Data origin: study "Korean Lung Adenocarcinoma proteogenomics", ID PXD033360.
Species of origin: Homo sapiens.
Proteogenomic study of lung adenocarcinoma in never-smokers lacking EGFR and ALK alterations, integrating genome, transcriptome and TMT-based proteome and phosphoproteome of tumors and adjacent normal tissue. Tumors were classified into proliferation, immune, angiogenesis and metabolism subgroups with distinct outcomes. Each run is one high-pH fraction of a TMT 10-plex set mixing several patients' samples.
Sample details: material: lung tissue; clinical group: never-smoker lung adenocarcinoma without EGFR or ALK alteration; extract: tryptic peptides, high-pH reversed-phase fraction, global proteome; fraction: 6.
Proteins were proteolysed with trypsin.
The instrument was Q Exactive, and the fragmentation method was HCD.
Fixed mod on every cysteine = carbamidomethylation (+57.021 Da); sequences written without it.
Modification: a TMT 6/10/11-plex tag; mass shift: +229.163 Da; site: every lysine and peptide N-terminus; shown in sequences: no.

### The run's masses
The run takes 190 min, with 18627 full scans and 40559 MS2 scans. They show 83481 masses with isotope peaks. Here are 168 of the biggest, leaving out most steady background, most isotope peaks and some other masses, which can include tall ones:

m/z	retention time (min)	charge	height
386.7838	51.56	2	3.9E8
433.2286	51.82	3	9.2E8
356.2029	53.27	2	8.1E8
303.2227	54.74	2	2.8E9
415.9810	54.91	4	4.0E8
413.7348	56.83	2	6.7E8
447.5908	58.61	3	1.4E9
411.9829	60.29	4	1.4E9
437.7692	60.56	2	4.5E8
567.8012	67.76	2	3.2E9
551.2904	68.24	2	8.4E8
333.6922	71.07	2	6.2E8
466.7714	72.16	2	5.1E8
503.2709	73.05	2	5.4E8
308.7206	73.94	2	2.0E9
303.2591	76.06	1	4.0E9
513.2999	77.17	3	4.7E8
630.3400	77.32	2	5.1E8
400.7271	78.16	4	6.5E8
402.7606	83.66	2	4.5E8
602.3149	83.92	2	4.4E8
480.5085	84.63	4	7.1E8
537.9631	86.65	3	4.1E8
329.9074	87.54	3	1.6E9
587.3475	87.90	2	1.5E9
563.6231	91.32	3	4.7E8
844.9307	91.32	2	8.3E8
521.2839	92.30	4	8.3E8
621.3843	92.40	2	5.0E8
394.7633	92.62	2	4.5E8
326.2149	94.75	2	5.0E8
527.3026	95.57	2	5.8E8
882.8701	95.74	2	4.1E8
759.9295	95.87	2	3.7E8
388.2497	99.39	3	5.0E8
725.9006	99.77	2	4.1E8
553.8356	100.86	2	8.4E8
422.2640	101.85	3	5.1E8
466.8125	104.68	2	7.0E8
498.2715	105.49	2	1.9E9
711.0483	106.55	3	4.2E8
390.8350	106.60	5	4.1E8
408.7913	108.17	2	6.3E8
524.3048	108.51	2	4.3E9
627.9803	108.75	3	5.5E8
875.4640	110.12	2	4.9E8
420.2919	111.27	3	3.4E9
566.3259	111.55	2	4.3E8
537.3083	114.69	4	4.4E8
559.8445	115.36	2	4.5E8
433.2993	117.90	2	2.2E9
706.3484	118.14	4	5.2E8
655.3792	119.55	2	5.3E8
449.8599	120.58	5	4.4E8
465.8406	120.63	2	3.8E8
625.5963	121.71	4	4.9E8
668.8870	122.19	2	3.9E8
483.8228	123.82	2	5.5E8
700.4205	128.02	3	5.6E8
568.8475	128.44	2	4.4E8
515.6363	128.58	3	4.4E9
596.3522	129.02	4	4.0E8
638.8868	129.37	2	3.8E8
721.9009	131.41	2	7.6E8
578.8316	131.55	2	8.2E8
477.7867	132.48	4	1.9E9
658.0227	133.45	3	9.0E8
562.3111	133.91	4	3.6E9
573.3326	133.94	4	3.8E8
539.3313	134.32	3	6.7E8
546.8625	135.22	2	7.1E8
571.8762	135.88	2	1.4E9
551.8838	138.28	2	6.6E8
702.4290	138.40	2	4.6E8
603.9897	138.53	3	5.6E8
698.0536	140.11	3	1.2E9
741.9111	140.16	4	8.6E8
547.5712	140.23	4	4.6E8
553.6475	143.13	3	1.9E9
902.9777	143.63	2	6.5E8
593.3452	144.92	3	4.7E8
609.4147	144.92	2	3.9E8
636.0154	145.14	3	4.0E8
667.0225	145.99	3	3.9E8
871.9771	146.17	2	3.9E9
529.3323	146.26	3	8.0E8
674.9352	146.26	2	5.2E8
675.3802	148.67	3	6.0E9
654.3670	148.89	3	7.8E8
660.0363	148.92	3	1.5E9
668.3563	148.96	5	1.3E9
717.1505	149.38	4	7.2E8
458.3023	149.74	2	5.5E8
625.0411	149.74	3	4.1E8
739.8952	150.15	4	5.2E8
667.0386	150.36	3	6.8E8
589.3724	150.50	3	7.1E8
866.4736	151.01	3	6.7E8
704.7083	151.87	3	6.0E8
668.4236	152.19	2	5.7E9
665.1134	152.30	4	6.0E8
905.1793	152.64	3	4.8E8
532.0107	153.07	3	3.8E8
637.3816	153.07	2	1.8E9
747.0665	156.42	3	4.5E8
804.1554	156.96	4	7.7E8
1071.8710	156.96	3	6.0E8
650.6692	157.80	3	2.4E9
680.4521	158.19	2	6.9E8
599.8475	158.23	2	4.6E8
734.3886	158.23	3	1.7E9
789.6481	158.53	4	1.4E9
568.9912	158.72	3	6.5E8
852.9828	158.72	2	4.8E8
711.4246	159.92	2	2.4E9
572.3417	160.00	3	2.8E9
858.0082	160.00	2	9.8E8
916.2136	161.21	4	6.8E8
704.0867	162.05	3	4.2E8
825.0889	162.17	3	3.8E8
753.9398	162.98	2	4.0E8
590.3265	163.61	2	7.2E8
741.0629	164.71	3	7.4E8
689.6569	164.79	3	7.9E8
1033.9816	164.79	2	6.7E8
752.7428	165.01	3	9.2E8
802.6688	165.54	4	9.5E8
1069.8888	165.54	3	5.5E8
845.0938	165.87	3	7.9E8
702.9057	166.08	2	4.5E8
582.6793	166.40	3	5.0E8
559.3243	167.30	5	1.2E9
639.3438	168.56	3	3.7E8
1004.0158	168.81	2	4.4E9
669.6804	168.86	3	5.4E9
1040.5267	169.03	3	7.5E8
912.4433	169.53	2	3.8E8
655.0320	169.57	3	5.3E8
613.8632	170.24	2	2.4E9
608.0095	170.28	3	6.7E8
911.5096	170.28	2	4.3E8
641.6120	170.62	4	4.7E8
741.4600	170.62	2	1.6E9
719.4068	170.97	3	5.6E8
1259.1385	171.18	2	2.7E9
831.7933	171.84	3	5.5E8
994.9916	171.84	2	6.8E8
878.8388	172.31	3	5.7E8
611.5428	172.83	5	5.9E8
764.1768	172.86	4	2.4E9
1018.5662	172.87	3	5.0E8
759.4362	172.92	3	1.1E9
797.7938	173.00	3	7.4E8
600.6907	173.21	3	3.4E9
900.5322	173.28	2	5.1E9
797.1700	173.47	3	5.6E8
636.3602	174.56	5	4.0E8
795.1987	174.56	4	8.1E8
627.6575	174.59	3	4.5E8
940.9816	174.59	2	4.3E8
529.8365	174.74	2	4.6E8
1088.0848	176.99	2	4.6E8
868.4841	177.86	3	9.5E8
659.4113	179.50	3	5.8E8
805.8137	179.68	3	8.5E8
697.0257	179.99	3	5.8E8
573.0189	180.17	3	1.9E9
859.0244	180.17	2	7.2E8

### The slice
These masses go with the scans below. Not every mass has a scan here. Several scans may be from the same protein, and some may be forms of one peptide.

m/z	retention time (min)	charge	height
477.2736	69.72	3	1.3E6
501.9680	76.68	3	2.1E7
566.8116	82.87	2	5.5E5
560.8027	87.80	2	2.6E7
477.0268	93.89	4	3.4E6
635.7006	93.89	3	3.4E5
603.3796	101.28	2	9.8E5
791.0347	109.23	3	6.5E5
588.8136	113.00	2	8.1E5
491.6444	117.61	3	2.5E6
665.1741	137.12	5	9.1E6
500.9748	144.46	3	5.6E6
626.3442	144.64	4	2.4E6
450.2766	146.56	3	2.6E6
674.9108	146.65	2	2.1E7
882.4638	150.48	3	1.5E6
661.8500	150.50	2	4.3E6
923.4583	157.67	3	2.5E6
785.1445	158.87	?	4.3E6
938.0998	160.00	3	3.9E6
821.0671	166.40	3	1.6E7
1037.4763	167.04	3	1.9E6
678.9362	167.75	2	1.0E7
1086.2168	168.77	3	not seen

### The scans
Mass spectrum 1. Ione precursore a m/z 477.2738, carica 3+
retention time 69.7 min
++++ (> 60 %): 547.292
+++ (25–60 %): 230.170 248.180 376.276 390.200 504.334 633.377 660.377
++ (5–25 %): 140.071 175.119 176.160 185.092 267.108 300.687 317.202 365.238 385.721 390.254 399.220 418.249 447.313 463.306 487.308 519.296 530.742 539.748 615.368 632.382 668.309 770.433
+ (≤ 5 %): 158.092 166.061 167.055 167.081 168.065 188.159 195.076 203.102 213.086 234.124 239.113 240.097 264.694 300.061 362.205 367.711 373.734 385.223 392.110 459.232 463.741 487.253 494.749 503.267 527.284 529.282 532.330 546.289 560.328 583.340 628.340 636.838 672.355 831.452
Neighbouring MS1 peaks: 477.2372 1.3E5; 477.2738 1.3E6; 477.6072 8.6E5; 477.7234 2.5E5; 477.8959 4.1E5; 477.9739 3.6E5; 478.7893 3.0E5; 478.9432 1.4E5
Fragment ions: 376.28 y1, 504.33 y2, 633.38 y3, 770.43 y4, 385.72 y4++, 317.20 b1, 418.25 b2, 547.29 b3, 660.38 b4, 399.22 b5++, 463.74 b6++, 487.31 y2-NH3, 615.37 y3-H2O, 529.28 b3-H2O, 390.25 a2, 519.30 a3, 632.38 a4, 239.11 int HE-CO, 267.11 int HE, 230.17 tag ion
Leading candidate: STEIHEQK (99%)

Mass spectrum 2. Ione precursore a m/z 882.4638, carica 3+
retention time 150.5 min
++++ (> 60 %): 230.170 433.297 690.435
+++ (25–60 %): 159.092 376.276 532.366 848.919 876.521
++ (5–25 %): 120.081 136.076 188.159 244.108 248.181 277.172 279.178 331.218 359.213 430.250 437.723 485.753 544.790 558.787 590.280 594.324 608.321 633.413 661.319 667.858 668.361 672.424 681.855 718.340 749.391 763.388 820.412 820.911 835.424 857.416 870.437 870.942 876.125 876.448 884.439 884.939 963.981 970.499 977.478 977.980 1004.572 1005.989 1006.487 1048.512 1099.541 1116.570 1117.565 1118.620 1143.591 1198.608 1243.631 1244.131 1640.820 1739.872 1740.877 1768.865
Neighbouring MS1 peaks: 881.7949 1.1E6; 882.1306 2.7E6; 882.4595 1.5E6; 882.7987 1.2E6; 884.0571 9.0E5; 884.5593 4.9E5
Fragment ions: 376.28 y1, 433.30 y2, 532.37 y3, 633.41 y4, 690.44 y5, 876.52 y6, 1004.57 y8, 1118.62 y9, 359.21 b1, 430.25 b2, 590.28 b3, 661.32 b4, 718.34 b5, 437.72 b6++, 1116.57 b8, 558.79 b8++, 608.32 b9++, 681.86 b10++, 763.39 b11++, 820.41 b12++, 848.92 b13++, 884.44 b14++, 977.48 b15++, 1005.99 b16++, 672.42 y5-H2O, 857.42 b6-NH3, 970.50 b7-NH3, 485.75 b7-NH3++, 1099.54 b8-NH3, 1198.61 b9-NH3, 331.22 a1, 876.13 precursor-NH3+++, 244.11 int WG, 120.08 immonium F, 136.08 immonium Y, 159.09 immonium W, 230.17 tag ion, 820.91 b12++ M+1, 884.94 b14++ M+1, 977.98 b15++ M+1, 1006.49 b16++ M+1, 1117.57 b8 M+1
Leading candidate: EACAGRLEVFYNGAWGTVGK as its M+2 isotope (99%)

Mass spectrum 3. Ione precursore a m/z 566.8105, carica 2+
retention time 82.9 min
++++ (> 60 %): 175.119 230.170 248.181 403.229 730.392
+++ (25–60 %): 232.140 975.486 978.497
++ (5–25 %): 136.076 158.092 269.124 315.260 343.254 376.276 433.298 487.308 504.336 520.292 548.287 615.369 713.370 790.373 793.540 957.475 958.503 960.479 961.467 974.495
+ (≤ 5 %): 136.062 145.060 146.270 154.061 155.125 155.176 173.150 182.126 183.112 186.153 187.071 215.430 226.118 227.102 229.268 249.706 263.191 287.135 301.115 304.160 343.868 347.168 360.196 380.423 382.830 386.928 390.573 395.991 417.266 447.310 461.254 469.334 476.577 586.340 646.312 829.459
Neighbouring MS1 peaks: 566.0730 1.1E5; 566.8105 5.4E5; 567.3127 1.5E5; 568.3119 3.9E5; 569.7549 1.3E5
Fragment ions: 175.12 y1, 304.16 y2, 403.23 y3, 646.31 y5, 790.37 y7, 343.25 b1, 487.31 b3, 615.37 b4, 730.39 b5, 829.46 b6, 958.50 b7, 158.09 y1-NH3, 287.14 y2-NH3, 713.37 b5-NH3, 315.26 a1, 145.06 int SG, 301.12 int GQD, 230.17 tag ion
Leading candidate: LSGQDVER (99%)

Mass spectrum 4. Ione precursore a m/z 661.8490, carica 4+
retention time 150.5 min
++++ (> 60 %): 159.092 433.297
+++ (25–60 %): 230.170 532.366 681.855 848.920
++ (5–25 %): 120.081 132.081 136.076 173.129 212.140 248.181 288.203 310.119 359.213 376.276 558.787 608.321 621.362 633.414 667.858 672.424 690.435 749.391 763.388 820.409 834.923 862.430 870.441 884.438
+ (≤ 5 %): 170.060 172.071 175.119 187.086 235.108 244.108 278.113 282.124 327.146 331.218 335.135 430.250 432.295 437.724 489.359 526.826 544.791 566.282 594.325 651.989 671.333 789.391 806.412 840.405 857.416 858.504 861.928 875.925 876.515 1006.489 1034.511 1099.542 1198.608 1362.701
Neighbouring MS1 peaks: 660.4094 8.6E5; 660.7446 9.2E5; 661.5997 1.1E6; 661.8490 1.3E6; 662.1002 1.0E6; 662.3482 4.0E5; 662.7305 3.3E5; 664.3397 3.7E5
Fragment ions: 376.28 y1, 433.30 y2, 532.37 y3, 633.41 y4, 690.44 y5, 876.52 y6, 359.21 b1, 430.25 b2, 437.72 b6++, 558.79 b8++, 608.32 b9++, 1362.70 b10, 681.86 b10++, 763.39 b11++, 820.41 b12++, 848.92 b13++, 884.44 b14++, 672.42 y5-H2O, 858.50 y6-H2O, 857.42 b6-NH3, 1099.54 b8-NH3, 1198.61 b9-NH3, 840.41 b13-NH3++, 875.93 b14-NH3++, 331.22 a1, 172.07 int NG, 244.11 int WG, 278.11 int YN, 335.14 int YNG, 120.08 immonium F, 136.08 immonium Y, 159.09 immonium W, 230.17 tag ion
Leading candidate: EACAGRLEVFYNGAWGTVGK as its M+1 isotope (99%)

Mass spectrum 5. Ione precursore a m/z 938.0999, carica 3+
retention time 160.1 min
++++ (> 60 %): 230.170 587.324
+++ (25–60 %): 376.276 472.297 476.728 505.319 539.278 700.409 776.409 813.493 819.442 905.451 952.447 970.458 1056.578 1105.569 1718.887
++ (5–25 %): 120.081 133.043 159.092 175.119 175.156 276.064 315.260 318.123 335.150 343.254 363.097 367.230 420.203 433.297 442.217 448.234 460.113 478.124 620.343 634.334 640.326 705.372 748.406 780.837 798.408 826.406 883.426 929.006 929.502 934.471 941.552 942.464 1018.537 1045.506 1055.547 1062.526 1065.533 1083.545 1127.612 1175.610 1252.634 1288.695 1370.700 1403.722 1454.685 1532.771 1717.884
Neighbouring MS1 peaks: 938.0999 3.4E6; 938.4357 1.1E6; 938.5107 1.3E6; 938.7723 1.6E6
Fragment ions: 175.12 y1, 335.15 y2, 448.23 y3, 634.33 y5, 705.37 y6, 776.41 y7, 905.45 y8, 1018.54 y9, 1105.57 y10, 1252.63 y11, 1454.69 y13, 367.23 b1, 539.28 b3, 640.33 b4, 826.41 b5, 883.43 b6, 442.22 b6++, 970.46 b7, 1083.55 b8, 780.84 b12++, 318.12 y2-NH3, 952.45 b7-H2O, 476.73 b7-H2O++, 1065.53 b8-H2O, 798.41 a5, 942.46 a7, 1055.55 a8, 363.10 int CDS, 478.12 int CDSD, 120.08 immonium F, 133.04 immonium C(cam), 159.09 immonium W, 230.17 tag ion
Leading candidate: HGDTWGSICDSDFSLEAASVLCR (99%)
Probably mixed in: LEDLLQDAQDEK [z=2] - 376.28 y1, 472.30 b2, 505.32 y2, 587.32 b3, 620.34 y3, 700.41 b4, 748.41 y4, 813.49 b5, 819.44 y5, 934.47 y6, 941.55 b6, 1056.58 b7, 1062.53 y7, 1127.61 b8, 1175.61 y8, 1288.70 y9, 1370.70 b10, 1403.72 y10, 1532.77 y11

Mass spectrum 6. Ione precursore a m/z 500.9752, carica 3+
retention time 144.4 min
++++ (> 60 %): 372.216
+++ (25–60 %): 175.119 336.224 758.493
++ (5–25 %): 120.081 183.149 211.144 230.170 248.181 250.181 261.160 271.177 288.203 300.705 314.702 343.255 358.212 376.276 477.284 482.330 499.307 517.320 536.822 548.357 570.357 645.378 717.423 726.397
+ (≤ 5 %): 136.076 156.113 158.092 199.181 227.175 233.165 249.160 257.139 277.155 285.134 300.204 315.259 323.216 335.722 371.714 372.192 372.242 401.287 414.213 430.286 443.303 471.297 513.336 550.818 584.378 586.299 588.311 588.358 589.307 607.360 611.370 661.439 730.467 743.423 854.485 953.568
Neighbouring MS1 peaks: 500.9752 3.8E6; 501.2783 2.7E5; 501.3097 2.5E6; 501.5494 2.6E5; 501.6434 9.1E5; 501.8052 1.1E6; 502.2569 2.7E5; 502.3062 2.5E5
Fragment ions: 175.12 y1, 288.20 y2, 401.29 y3, 548.36 y4, 661.44 y5, 758.49 y6, 343.26 b1, 250.18 b2++, 314.70 b3++, 743.42 b4, 372.22 b4++, 953.57 b6, 477.28 b6++, 550.82 b7++, 607.36 b8++, 158.09 y1-NH3, 271.18 y2-NH3, 482.33 b2-NH3, 611.37 b3-NH3, 726.40 b4-NH3, 315.26 a1, 183.15 int PL-CO, 199.18 int II-CO, 211.14 int PL, 227.18 int II, 233.17 int LF-CO, 261.16 int LF, 358.21 int PLF, 471.30 int PLFI, 584.38 int PLFII, 120.08 immonium F, 230.17 tag ion
Leading candidate: IREDPLFIIR (99%)

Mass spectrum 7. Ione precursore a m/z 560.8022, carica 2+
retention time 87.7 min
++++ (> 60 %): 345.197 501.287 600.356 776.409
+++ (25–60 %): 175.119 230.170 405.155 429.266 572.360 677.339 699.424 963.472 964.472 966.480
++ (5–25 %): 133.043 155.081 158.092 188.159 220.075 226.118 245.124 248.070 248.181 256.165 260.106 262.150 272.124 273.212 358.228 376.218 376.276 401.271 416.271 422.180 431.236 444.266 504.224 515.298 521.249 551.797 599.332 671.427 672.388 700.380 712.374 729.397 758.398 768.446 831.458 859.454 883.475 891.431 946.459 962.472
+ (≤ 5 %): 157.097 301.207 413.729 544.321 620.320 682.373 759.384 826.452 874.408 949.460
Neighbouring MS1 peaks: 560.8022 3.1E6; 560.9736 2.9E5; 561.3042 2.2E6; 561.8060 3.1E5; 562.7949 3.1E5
Fragment ions: 175.12 y1, 262.15 y2, 422.18 y3, 521.25 y4, 620.32 y5, 677.34 y6, 776.41 y7, 345.20 b1, 444.27 b2, 501.29 b3, 600.36 b4, 699.42 b5, 859.45 b6, 158.09 y1-NH3, 245.12 y2-NH3, 405.16 y3-NH3, 504.22 y4-NH3, 758.40 y7-H2O, 759.38 y7-NH3, 416.27 a2, 572.36 a4, 671.43 a5, 831.46 a6, 551.80 precursor-H2O++, 157.10 int VG, 220.08 int CS-CO, 248.07 int CS, 256.17 int VGV, 260.11 int VC, 133.04 immonium C(cam), 230.17 tag ion
Leading candidate: DVGVVCSR (99%)

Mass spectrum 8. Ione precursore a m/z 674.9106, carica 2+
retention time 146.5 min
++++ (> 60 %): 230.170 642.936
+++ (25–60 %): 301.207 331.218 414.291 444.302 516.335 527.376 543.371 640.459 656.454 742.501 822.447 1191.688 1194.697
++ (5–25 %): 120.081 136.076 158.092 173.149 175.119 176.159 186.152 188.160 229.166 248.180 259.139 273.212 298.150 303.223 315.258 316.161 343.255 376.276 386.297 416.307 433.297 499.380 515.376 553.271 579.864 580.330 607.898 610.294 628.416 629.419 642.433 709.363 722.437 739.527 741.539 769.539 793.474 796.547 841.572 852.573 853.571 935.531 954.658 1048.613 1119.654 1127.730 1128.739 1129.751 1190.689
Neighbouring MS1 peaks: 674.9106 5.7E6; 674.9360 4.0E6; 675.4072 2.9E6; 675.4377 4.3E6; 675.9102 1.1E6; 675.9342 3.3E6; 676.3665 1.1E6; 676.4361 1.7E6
Fragment ions: 175.12 y1, 553.27 y5, 610.29 y6, 709.36 y7, 822.45 y8, 935.53 y9, 1048.61 y10, 301.21 b1, 414.29 b2, 527.38 b3, 640.46 b4, 739.53 b5, 796.55 b6, 853.57 b7, 158.09 y1-NH3, 259.14 y2-NH3, 316.16 y3-NH3, 273.21 a1, 386.30 a2, 499.38 a3, 136.08 immonium Y, 230.17 tag ion
Leading candidate: ALILVGGYGTR (99%)
Probably mixed in: TLVLLM[Oxidation]GK [z=2] - 376.28 y1, 433.30 y2, 444.30 b2, 543.37 b3, 580.33 y3, 656.45 b4, 769.54 b5

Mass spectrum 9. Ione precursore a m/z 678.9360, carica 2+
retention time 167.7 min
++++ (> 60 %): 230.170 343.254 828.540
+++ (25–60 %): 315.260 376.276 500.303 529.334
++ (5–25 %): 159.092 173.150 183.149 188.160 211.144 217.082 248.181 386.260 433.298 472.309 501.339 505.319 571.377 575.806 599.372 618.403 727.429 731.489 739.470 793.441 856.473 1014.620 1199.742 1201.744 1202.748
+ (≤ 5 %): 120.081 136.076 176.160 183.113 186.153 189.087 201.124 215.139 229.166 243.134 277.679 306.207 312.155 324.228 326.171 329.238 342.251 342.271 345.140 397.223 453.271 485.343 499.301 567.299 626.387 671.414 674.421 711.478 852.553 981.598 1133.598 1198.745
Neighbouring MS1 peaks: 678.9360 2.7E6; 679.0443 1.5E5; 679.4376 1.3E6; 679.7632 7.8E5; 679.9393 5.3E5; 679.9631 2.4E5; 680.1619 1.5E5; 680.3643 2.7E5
Fragment ions: 376.28 y1, 505.32 y2, 618.40 y3, 731.49 y4, 828.54 y5, 1014.62 y6, 343.25 b1, 529.33 b2, 626.39 b3, 739.47 b4, 852.55 b5, 981.60 b6, 499.30 y6-NH3++, 315.26 a1, 501.34 a2, 711.48 a4, 183.15 int PL-CO, 211.14 int PL, 215.14 int LE-CO, 243.13 int LE, 324.23 int PLL, 397.22 int WPL, 453.27 int PLLE, 159.09 immonium W, 230.17 tag ion
Leading candidate: LWPLLEK (80%) / LWPLIEK (20%)
The I/L forms fit the peaks equally well.

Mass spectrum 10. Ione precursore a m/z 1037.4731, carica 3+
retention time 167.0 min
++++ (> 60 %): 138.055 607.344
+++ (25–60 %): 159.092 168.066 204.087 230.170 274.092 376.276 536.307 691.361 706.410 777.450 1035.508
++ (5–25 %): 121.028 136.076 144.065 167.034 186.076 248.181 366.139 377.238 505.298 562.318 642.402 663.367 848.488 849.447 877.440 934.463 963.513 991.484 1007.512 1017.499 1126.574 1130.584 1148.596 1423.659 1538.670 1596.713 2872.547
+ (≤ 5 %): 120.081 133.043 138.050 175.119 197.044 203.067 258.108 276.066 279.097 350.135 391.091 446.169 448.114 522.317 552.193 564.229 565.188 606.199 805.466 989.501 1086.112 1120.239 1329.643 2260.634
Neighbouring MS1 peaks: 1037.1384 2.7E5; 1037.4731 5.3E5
Fragment ions: 376.28 y1, 536.31 y2, 607.34 y3, 706.41 y4, 777.45 y5, 848.49 y6, 963.51 y7, 1126.57 y8, 377.24 b1, 505.30 b2, 562.32 b3, 691.36 b4, 877.44 b5, 934.46 b6, 1035.51 b7, 1148.60 b8, 1423.66 b10, 1538.67 b11, 1017.50 b7-H2O, 1130.58 b8-H2O, 663.37 a4, 849.45 a5, 1007.51 a7, 203.07 int DS, 258.11 int DAA, 276.07 int CD, 279.10 int YD, 350.14 int YDA, 391.09 int CDD, 446.17 int GWDS, 448.11 int CDDG, 120.08 immonium F, 133.04 immonium C(cam), 136.08 immonium Y, 159.09 immonium W, 230.17 tag ion
Leading candidate: FQGEWGTICDDGWDSYDAAVACK as its M+1 isotope (99%)

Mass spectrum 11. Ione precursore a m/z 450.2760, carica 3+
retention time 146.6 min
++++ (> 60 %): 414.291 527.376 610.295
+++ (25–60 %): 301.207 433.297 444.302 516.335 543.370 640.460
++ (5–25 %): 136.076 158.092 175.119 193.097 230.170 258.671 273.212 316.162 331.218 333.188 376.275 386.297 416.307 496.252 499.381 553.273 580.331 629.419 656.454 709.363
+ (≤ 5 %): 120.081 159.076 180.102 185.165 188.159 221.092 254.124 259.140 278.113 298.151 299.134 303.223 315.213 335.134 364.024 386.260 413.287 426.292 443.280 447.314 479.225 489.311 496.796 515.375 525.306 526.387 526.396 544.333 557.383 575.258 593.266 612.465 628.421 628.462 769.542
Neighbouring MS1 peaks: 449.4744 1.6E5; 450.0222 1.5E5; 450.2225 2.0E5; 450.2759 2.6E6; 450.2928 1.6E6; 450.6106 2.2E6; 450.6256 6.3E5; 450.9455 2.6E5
Same neutral mass as scan 8, in a different charge state and at about the same time. Recurring here: that scan's b1, b2, b3, b4, y1, y5, y6 and y7.
Fragment ions: 175.12 y1, 333.19 y3, 496.25 y4, 553.27 y5, 610.30 y6, 709.36 y7, 301.21 b1, 414.29 b2, 527.38 b3, 640.46 b4, 158.09 y1-NH3, 259.14 y2-NH3, 316.16 y3-NH3, 479.23 y4-NH3, 593.27 y6-NH3, 273.21 a1, 386.30 a2, 499.38 a3, 612.47 a4, 159.08 int GT, 193.10 int GY-CO, 221.09 int GY, 278.11 int GGY, 335.13 int GGYG, 136.08 immonium Y, 230.17 tag ion
Leading candidate: ALILVGGYGTR (99%)
Probably mixed in: TLVLLM[Oxidation]GK [z=3] - 376.28 y1, 433.30 y2, 444.30 b2, 543.37 b3, 580.33 y3, 656.45 b4, 769.54 b5

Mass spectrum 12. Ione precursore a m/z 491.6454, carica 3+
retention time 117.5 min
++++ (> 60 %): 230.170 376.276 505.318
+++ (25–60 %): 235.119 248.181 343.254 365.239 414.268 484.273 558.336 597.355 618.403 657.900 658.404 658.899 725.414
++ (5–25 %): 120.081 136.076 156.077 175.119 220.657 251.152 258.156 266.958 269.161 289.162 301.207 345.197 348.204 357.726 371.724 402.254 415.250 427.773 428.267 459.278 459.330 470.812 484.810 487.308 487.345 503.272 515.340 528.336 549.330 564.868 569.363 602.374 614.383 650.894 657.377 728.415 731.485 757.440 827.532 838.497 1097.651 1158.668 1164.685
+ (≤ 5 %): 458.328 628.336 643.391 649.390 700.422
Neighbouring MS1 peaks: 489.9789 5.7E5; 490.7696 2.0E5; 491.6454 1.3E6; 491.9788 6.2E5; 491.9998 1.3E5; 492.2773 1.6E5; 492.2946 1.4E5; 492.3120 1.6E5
Fragment ions: 376.28 y1, 505.32 y2, 618.40 y3, 731.49 y4, 564.87 y7++, 345.20 b1, 251.15 b2++, 614.38 b3, 371.72 b4++, 428.27 b5++, 484.81 b6++, 1097.65 b7, 549.33 b7++, 487.31 y2-H2O, 484.27 b2-NH3, 597.36 b3-NH3, 725.41 b4-NH3, 838.50 b5-NH3, 230.17 tag ion
Leading candidate: DRLQLLEK (99%)

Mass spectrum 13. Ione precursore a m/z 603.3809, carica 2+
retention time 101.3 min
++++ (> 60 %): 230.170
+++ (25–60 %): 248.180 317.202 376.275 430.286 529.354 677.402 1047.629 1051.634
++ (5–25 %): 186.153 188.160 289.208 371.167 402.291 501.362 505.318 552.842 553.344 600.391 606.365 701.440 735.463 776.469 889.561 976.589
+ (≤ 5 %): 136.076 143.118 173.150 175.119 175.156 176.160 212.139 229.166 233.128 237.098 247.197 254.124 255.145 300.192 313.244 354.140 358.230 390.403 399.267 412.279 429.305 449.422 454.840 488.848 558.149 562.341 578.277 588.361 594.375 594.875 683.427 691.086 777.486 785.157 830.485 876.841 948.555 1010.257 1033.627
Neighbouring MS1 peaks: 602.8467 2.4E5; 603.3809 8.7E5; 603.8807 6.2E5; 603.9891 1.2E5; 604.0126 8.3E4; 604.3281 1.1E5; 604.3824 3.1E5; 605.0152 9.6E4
Fragment ions: 376.28 y1, 505.32 y2, 606.37 y3, 677.40 y4, 776.47 y5, 889.56 y6, 317.20 b1, 430.29 b2, 529.35 b3, 600.39 b4, 701.44 b5, 830.49 b6, 588.36 y3-H2O, 412.28 b2-H2O, 683.43 b5-H2O, 289.21 a1, 402.29 a2, 501.36 a3, 594.38 precursor-H2O++, 230.17 tag ion, 594.88 precursor-H2O++ M+1
Leading candidate: SLVATEK (99%)

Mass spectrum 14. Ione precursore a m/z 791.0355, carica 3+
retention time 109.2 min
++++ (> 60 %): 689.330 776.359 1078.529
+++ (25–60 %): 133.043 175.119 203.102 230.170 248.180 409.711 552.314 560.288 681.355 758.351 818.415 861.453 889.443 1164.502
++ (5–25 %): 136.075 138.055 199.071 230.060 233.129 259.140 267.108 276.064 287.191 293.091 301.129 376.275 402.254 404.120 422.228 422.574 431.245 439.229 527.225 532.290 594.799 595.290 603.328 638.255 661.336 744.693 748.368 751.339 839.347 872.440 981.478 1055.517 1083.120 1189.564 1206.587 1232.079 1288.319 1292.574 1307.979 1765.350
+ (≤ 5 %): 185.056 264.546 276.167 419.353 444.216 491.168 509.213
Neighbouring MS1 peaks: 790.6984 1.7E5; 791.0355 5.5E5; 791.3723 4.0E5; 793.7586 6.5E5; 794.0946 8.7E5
Fragment ions: 175.12 y1, 276.17 y2, 439.23 y3, 552.31 y4, 681.36 y5, 818.42 y6, 409.71 y6++, 981.48 y7, 1078.53 y8, 1206.59 y9, 287.19 b1, 431.25 b3, 560.29 b4, 689.33 b5, 776.36 b6, 889.44 b7, 1164.50 b9, 259.14 y2-NH3, 1189.56 y9-NH3, 595.29 y9-NH3++, 758.35 b6-H2O, 532.29 a4, 661.34 a5, 748.37 a6, 861.45 a7, 267.11 int HE, 276.06 int CD, 301.13 int YH, 404.12 int CDQ, 527.23 int PYHE, 133.04 immonium C(cam), 136.08 immonium Y, 230.17 tag ion
Leading candidate: GGSEESLCDQPYHEIYTR as its M+1 isotope (99%)

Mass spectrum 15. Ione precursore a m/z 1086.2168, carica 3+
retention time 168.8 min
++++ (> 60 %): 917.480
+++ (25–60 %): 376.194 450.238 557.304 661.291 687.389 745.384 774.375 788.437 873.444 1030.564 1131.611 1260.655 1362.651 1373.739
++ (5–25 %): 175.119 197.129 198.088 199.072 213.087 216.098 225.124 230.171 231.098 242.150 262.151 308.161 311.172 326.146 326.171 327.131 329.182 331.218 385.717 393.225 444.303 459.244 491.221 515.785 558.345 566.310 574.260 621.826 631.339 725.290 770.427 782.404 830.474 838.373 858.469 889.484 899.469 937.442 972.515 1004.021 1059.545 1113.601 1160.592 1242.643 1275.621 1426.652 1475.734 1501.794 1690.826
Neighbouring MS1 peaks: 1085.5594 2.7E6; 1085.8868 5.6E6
Fragment ions: none
Leading candidate: no confident match

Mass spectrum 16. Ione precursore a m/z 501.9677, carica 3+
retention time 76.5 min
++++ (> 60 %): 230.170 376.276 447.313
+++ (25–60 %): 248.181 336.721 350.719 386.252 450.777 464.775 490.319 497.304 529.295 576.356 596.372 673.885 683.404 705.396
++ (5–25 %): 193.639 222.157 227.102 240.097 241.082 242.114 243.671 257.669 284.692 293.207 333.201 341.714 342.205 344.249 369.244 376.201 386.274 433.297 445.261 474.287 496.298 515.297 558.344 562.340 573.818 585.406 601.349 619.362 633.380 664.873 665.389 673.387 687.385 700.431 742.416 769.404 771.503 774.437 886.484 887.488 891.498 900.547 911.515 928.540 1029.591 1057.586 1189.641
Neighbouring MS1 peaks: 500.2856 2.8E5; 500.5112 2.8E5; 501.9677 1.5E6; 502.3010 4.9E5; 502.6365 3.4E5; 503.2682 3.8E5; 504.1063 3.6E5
Fragment ions: 376.28 y1, 447.31 y2, 576.36 y3, 705.40 y4, 891.50 y6, 386.27 b1, 193.64 b1++, 257.67 b2++, 700.43 b4, 350.72 b4++, 928.54 b6, 464.78 b6++, 1057.59 b7, 529.30 b7++, 558.34 y3-H2O, 687.39 y4-H2O, 497.30 b2-NH3, 596.37 b3-NH3, 683.40 b4-NH3, 341.71 b4-H2O++, 342.21 b4-NH3++, 911.52 b6-NH3, 585.41 a3, 900.55 a6, 1029.59 a7, 496.30 precursor-NH3+++, 230.17 tag ion
Leading candidate: RQVSVEEAK (99%)

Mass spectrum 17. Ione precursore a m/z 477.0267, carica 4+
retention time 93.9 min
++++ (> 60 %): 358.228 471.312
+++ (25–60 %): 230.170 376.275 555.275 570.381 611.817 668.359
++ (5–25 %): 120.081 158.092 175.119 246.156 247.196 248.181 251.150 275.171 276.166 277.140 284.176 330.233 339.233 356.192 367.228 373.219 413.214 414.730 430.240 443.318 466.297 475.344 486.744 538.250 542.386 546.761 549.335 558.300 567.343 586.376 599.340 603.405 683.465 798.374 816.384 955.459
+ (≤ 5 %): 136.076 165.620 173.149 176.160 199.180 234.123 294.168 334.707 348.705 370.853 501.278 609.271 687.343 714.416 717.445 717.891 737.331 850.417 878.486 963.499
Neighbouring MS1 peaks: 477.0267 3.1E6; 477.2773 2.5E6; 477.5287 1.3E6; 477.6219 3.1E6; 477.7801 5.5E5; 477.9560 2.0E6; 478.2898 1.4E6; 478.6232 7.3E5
Fragment ions: 175.12 y1, 276.17 y2, 373.22 y3, 430.24 y4, 501.28 y5, 558.30 y6, 687.34 y7, 816.38 y8, 486.74 y9++, 555.28 y10++, 611.82 y11++, 668.36 y12++, 717.89 y13++, 358.23 b1, 471.31 b2, 570.38 b3, 683.47 b4, 158.09 y1-NH3, 356.19 y3-NH3, 413.21 y4-NH3, 798.37 y8-H2O, 955.46 y9-NH3, 546.76 y10-NH3++, 330.23 a1, 443.32 a2, 542.39 a3, 251.15 int LH, 294.17 int HR, 230.17 tag ion
Leading candidate: QLVLLHREEGAGPTR (99%)
Probably mixed in: HVTFNQVK [z=3] - 376.28 y1, 466.30 b2, 475.34 y2, 567.34 b3, 603.41 y3, 714.42 b4, 717.45 y4

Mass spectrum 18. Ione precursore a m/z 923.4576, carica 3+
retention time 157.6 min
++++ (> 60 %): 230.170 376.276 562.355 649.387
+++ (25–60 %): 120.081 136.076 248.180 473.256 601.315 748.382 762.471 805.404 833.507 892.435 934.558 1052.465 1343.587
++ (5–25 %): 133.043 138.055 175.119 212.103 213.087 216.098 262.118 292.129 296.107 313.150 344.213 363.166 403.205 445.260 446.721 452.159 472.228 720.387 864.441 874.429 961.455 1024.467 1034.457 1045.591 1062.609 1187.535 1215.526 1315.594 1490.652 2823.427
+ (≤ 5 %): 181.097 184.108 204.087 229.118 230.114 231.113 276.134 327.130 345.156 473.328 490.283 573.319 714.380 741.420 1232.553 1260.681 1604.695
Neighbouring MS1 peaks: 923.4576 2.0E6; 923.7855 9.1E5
Fragment ions: 376.28 y1, 562.36 y2, 649.39 y3, 762.47 y4, 833.51 y5, 934.56 y6, 1062.61 y7, 344.21 b1, 473.26 b2, 601.32 b3, 748.38 b4, 805.40 b5, 892.44 b6, 1052.47 b7, 1215.53 b8, 1343.59 b9, 1490.65 b10, 1604.70 b11, 1045.59 y7-NH3, 1260.68 y9-NH3, 874.43 b6-H2O, 1034.46 b7-H2O, 445.26 a2, 573.32 a3, 720.39 a4, 864.44 a6, 1024.47 a7, 1187.54 a8, 1315.59 a9, 212.10 int TQ-H2O, 216.10 int NT, 230.11 int TQ, 262.12 int FN, 276.13 int QF, 292.13 int YQ, 345.16 int FNT-H2O, 363.17 int FNT, 452.16 int CYQ, 120.08 immonium F, 133.04 immonium C(cam), 136.08 immonium Y, 230.17 tag ion
Leading candidate: NEQFGSCYQFNTQTALSWK as its M+1 isotope (99%)

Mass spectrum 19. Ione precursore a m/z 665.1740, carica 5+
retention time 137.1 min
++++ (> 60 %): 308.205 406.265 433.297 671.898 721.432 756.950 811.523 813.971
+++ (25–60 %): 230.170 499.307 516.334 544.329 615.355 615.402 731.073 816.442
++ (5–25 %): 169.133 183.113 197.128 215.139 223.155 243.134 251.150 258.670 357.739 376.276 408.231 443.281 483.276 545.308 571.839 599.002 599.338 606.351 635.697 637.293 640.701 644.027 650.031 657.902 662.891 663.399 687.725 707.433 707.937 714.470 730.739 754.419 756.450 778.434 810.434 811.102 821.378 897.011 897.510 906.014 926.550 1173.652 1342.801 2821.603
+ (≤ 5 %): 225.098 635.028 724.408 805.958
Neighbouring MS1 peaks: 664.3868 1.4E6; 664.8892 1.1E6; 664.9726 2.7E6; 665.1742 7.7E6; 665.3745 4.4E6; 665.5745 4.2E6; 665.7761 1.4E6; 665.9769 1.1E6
Fragment ions: 376.28 y1, 433.30 y2, 545.31 b3, 408.23 b5++, 571.84 b8++, 615.36 b9++, 671.90 b10++, 721.43 b11++, 756.95 b12++, 813.97 b13++, 906.01 b15++, 650.03 b16+++, 687.73 b17+++, 730.74 b18+++, 754.42 b19+++, 816.44 b21+++, 516.33 y3-CH4SO, 615.40 y4-CH4SO, 714.47 y5-CH4SO, 811.52 y6-CH4SO, 926.55 y7-CH4SO, 606.35 b9-H2O++, 662.89 b10-H2O++, 897.01 b15-H2O++, 169.13 int PV-CO, 197.13 int PV, 215.14 int IT, 223.16 int HL-CO, 225.10 int SH, 243.13 int LE, 251.15 int HL, 230.17 tag ion, 663.40 b10-H2O++ M+1, 731.07 b18+++ M+1, 897.51 b15-H2O++ M+1
Leading candidate: VTDRNITLSLVANPSHLEAADPVVM[Oxidation]GK (90%)

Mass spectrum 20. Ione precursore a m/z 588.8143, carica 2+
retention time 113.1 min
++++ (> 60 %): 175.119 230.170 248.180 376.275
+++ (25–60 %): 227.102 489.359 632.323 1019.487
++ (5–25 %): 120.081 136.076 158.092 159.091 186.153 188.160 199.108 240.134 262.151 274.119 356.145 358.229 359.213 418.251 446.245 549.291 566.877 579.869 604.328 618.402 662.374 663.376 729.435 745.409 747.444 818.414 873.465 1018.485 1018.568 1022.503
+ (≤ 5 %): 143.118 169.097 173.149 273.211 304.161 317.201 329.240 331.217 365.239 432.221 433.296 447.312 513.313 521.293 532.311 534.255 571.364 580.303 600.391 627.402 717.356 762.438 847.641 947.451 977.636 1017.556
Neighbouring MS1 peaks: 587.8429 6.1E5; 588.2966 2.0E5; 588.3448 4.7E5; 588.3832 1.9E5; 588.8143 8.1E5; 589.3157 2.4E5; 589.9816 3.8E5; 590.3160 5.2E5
Fragment ions: 175.12 y1, 304.16 y2, 432.22 y3, 818.41 y6, 359.21 b1, 446.25 b2, 632.32 b3, 745.41 b4, 873.47 b5, 158.09 y1-NH3, 331.22 a1, 418.25 a2, 604.33 a3, 580.30 precursor-NH3++, 159.09 immonium W, 230.17 tag ion
Leading candidate: ESWLQER (95%)

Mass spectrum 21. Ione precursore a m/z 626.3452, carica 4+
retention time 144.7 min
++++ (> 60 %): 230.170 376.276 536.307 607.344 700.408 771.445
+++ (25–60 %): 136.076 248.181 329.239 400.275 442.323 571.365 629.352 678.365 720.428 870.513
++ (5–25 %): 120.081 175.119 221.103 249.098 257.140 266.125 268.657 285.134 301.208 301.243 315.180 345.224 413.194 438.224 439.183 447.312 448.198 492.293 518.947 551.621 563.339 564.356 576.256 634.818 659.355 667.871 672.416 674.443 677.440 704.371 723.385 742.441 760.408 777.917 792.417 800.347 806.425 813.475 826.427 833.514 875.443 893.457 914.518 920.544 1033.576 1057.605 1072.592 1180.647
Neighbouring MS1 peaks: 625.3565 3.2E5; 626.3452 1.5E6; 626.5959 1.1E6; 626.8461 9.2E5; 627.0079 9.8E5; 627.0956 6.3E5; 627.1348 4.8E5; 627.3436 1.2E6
Fragment ions: 376.28 y1, 536.31 y2, 268.66 y2++, 607.34 y3, 720.43 y4, 833.51 y5, 920.54 y6, 1057.61 y7, 329.24 b1, 442.32 b2, 571.37 b3, 700.41 b4, 771.45 b5, 870.51 b6, 1033.58 b7, 1180.65 b8, 659.36 b9++, 723.39 b10++, 826.43 b12-H2O++, 301.24 a1, 672.42 a4, 257.14 int FH-CO, 266.13 int HQ, 285.13 int FH, 413.19 int FHQ, 448.20 int YFH, 576.26 int YFHQ, 120.08 immonium F, 136.08 immonium Y, 230.17 tag ion
Leading candidate: VIEEAVYFHQHSILACK (99%)

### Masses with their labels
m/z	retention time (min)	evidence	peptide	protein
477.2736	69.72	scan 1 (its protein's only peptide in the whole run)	STEIHEQK	MUCL3 (rests on one peptide)
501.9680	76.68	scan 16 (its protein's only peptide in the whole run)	RQVSVEEAK	RALA (rests on one peptide)
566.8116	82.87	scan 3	LSGQDVER	OGDH (or a close relative)
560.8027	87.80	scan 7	DVGVVCSR	CD163
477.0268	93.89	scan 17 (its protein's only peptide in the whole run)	QLVLLHREEGAGPTR	PNPLA6 (rests on one peptide)
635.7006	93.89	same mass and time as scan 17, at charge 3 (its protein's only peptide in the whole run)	QLVLLHREEGAGPTR	PNPLA6 (rests on one peptide)
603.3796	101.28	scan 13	SLVATEK	DDX1
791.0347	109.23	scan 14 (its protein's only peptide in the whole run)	GGSEESLCDQPYHEIYTR as its M+1 isotope	LY75 (rests on one peptide)
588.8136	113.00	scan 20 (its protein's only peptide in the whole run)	ESWLQER	ARHGEF28 (rests on one peptide)
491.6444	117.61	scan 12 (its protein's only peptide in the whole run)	DRLQLLEK	SPAST (rests on one peptide)
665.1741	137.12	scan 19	VTDRNITLSLVANPSHLEAADPVVM[Oxidation]GK	OGDH
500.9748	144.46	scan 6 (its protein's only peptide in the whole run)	IREDPLFIIR	CWC25 (rests on one peptide)
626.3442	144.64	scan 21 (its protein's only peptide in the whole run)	VIEEAVYFHQHSILACK	LY75 (rests on one peptide)
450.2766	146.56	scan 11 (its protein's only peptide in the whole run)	ALILVGGYGTR	GMPPB (rests on one peptide)
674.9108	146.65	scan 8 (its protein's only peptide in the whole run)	ALILVGGYGTR	GMPPB (rests on one peptide)
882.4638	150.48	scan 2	EACAGRLEVFYNGAWGTVGK as its M+2 isotope	CD163
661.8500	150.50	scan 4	EACAGRLEVFYNGAWGTVGK as its M+1 isotope	CD163
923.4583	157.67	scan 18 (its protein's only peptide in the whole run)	NEQFGSCYQFNTQTALSWK as its M+1 isotope	LY75 (rests on one peptide)
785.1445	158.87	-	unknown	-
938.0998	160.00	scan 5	HGDTWGSICDSDFSLEAASVLCR	CD163
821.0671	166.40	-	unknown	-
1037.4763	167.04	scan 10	FQGEWGTICDDGWDSYDAAVACK as its M+1 isotope	CD163
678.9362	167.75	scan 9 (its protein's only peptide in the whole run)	LWPLLEK (I or L uncertain)	STK11IP (or a close relative) (rests on one peptide)
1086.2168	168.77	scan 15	unknown	-

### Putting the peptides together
- Scans 2, 4, 5, 7 and 10: 4 peptides of Scavenger receptor cysteine-rich type 1 protein M130 (CD163, Q86VB7). These scans cover residues 283-305, 495-517, 572-579 and 833-852 of its 1156 residues.
- Scans 3 and 19: 2 peptides of 2-oxoglutarate dehydrogenase complex component E1 (OGDH, Q02218). These scans cover residues 361-387 and 673-680 of its 1023 residues. 1 of the peptides could also come from a close relative.
- Scans 14, 18 and 21: 3 peptides of Lymphocyte antigen 75 (LY75, O60449). These scans cover residues 143-160, 223-241 and 1365-1381 of its 1722 residues.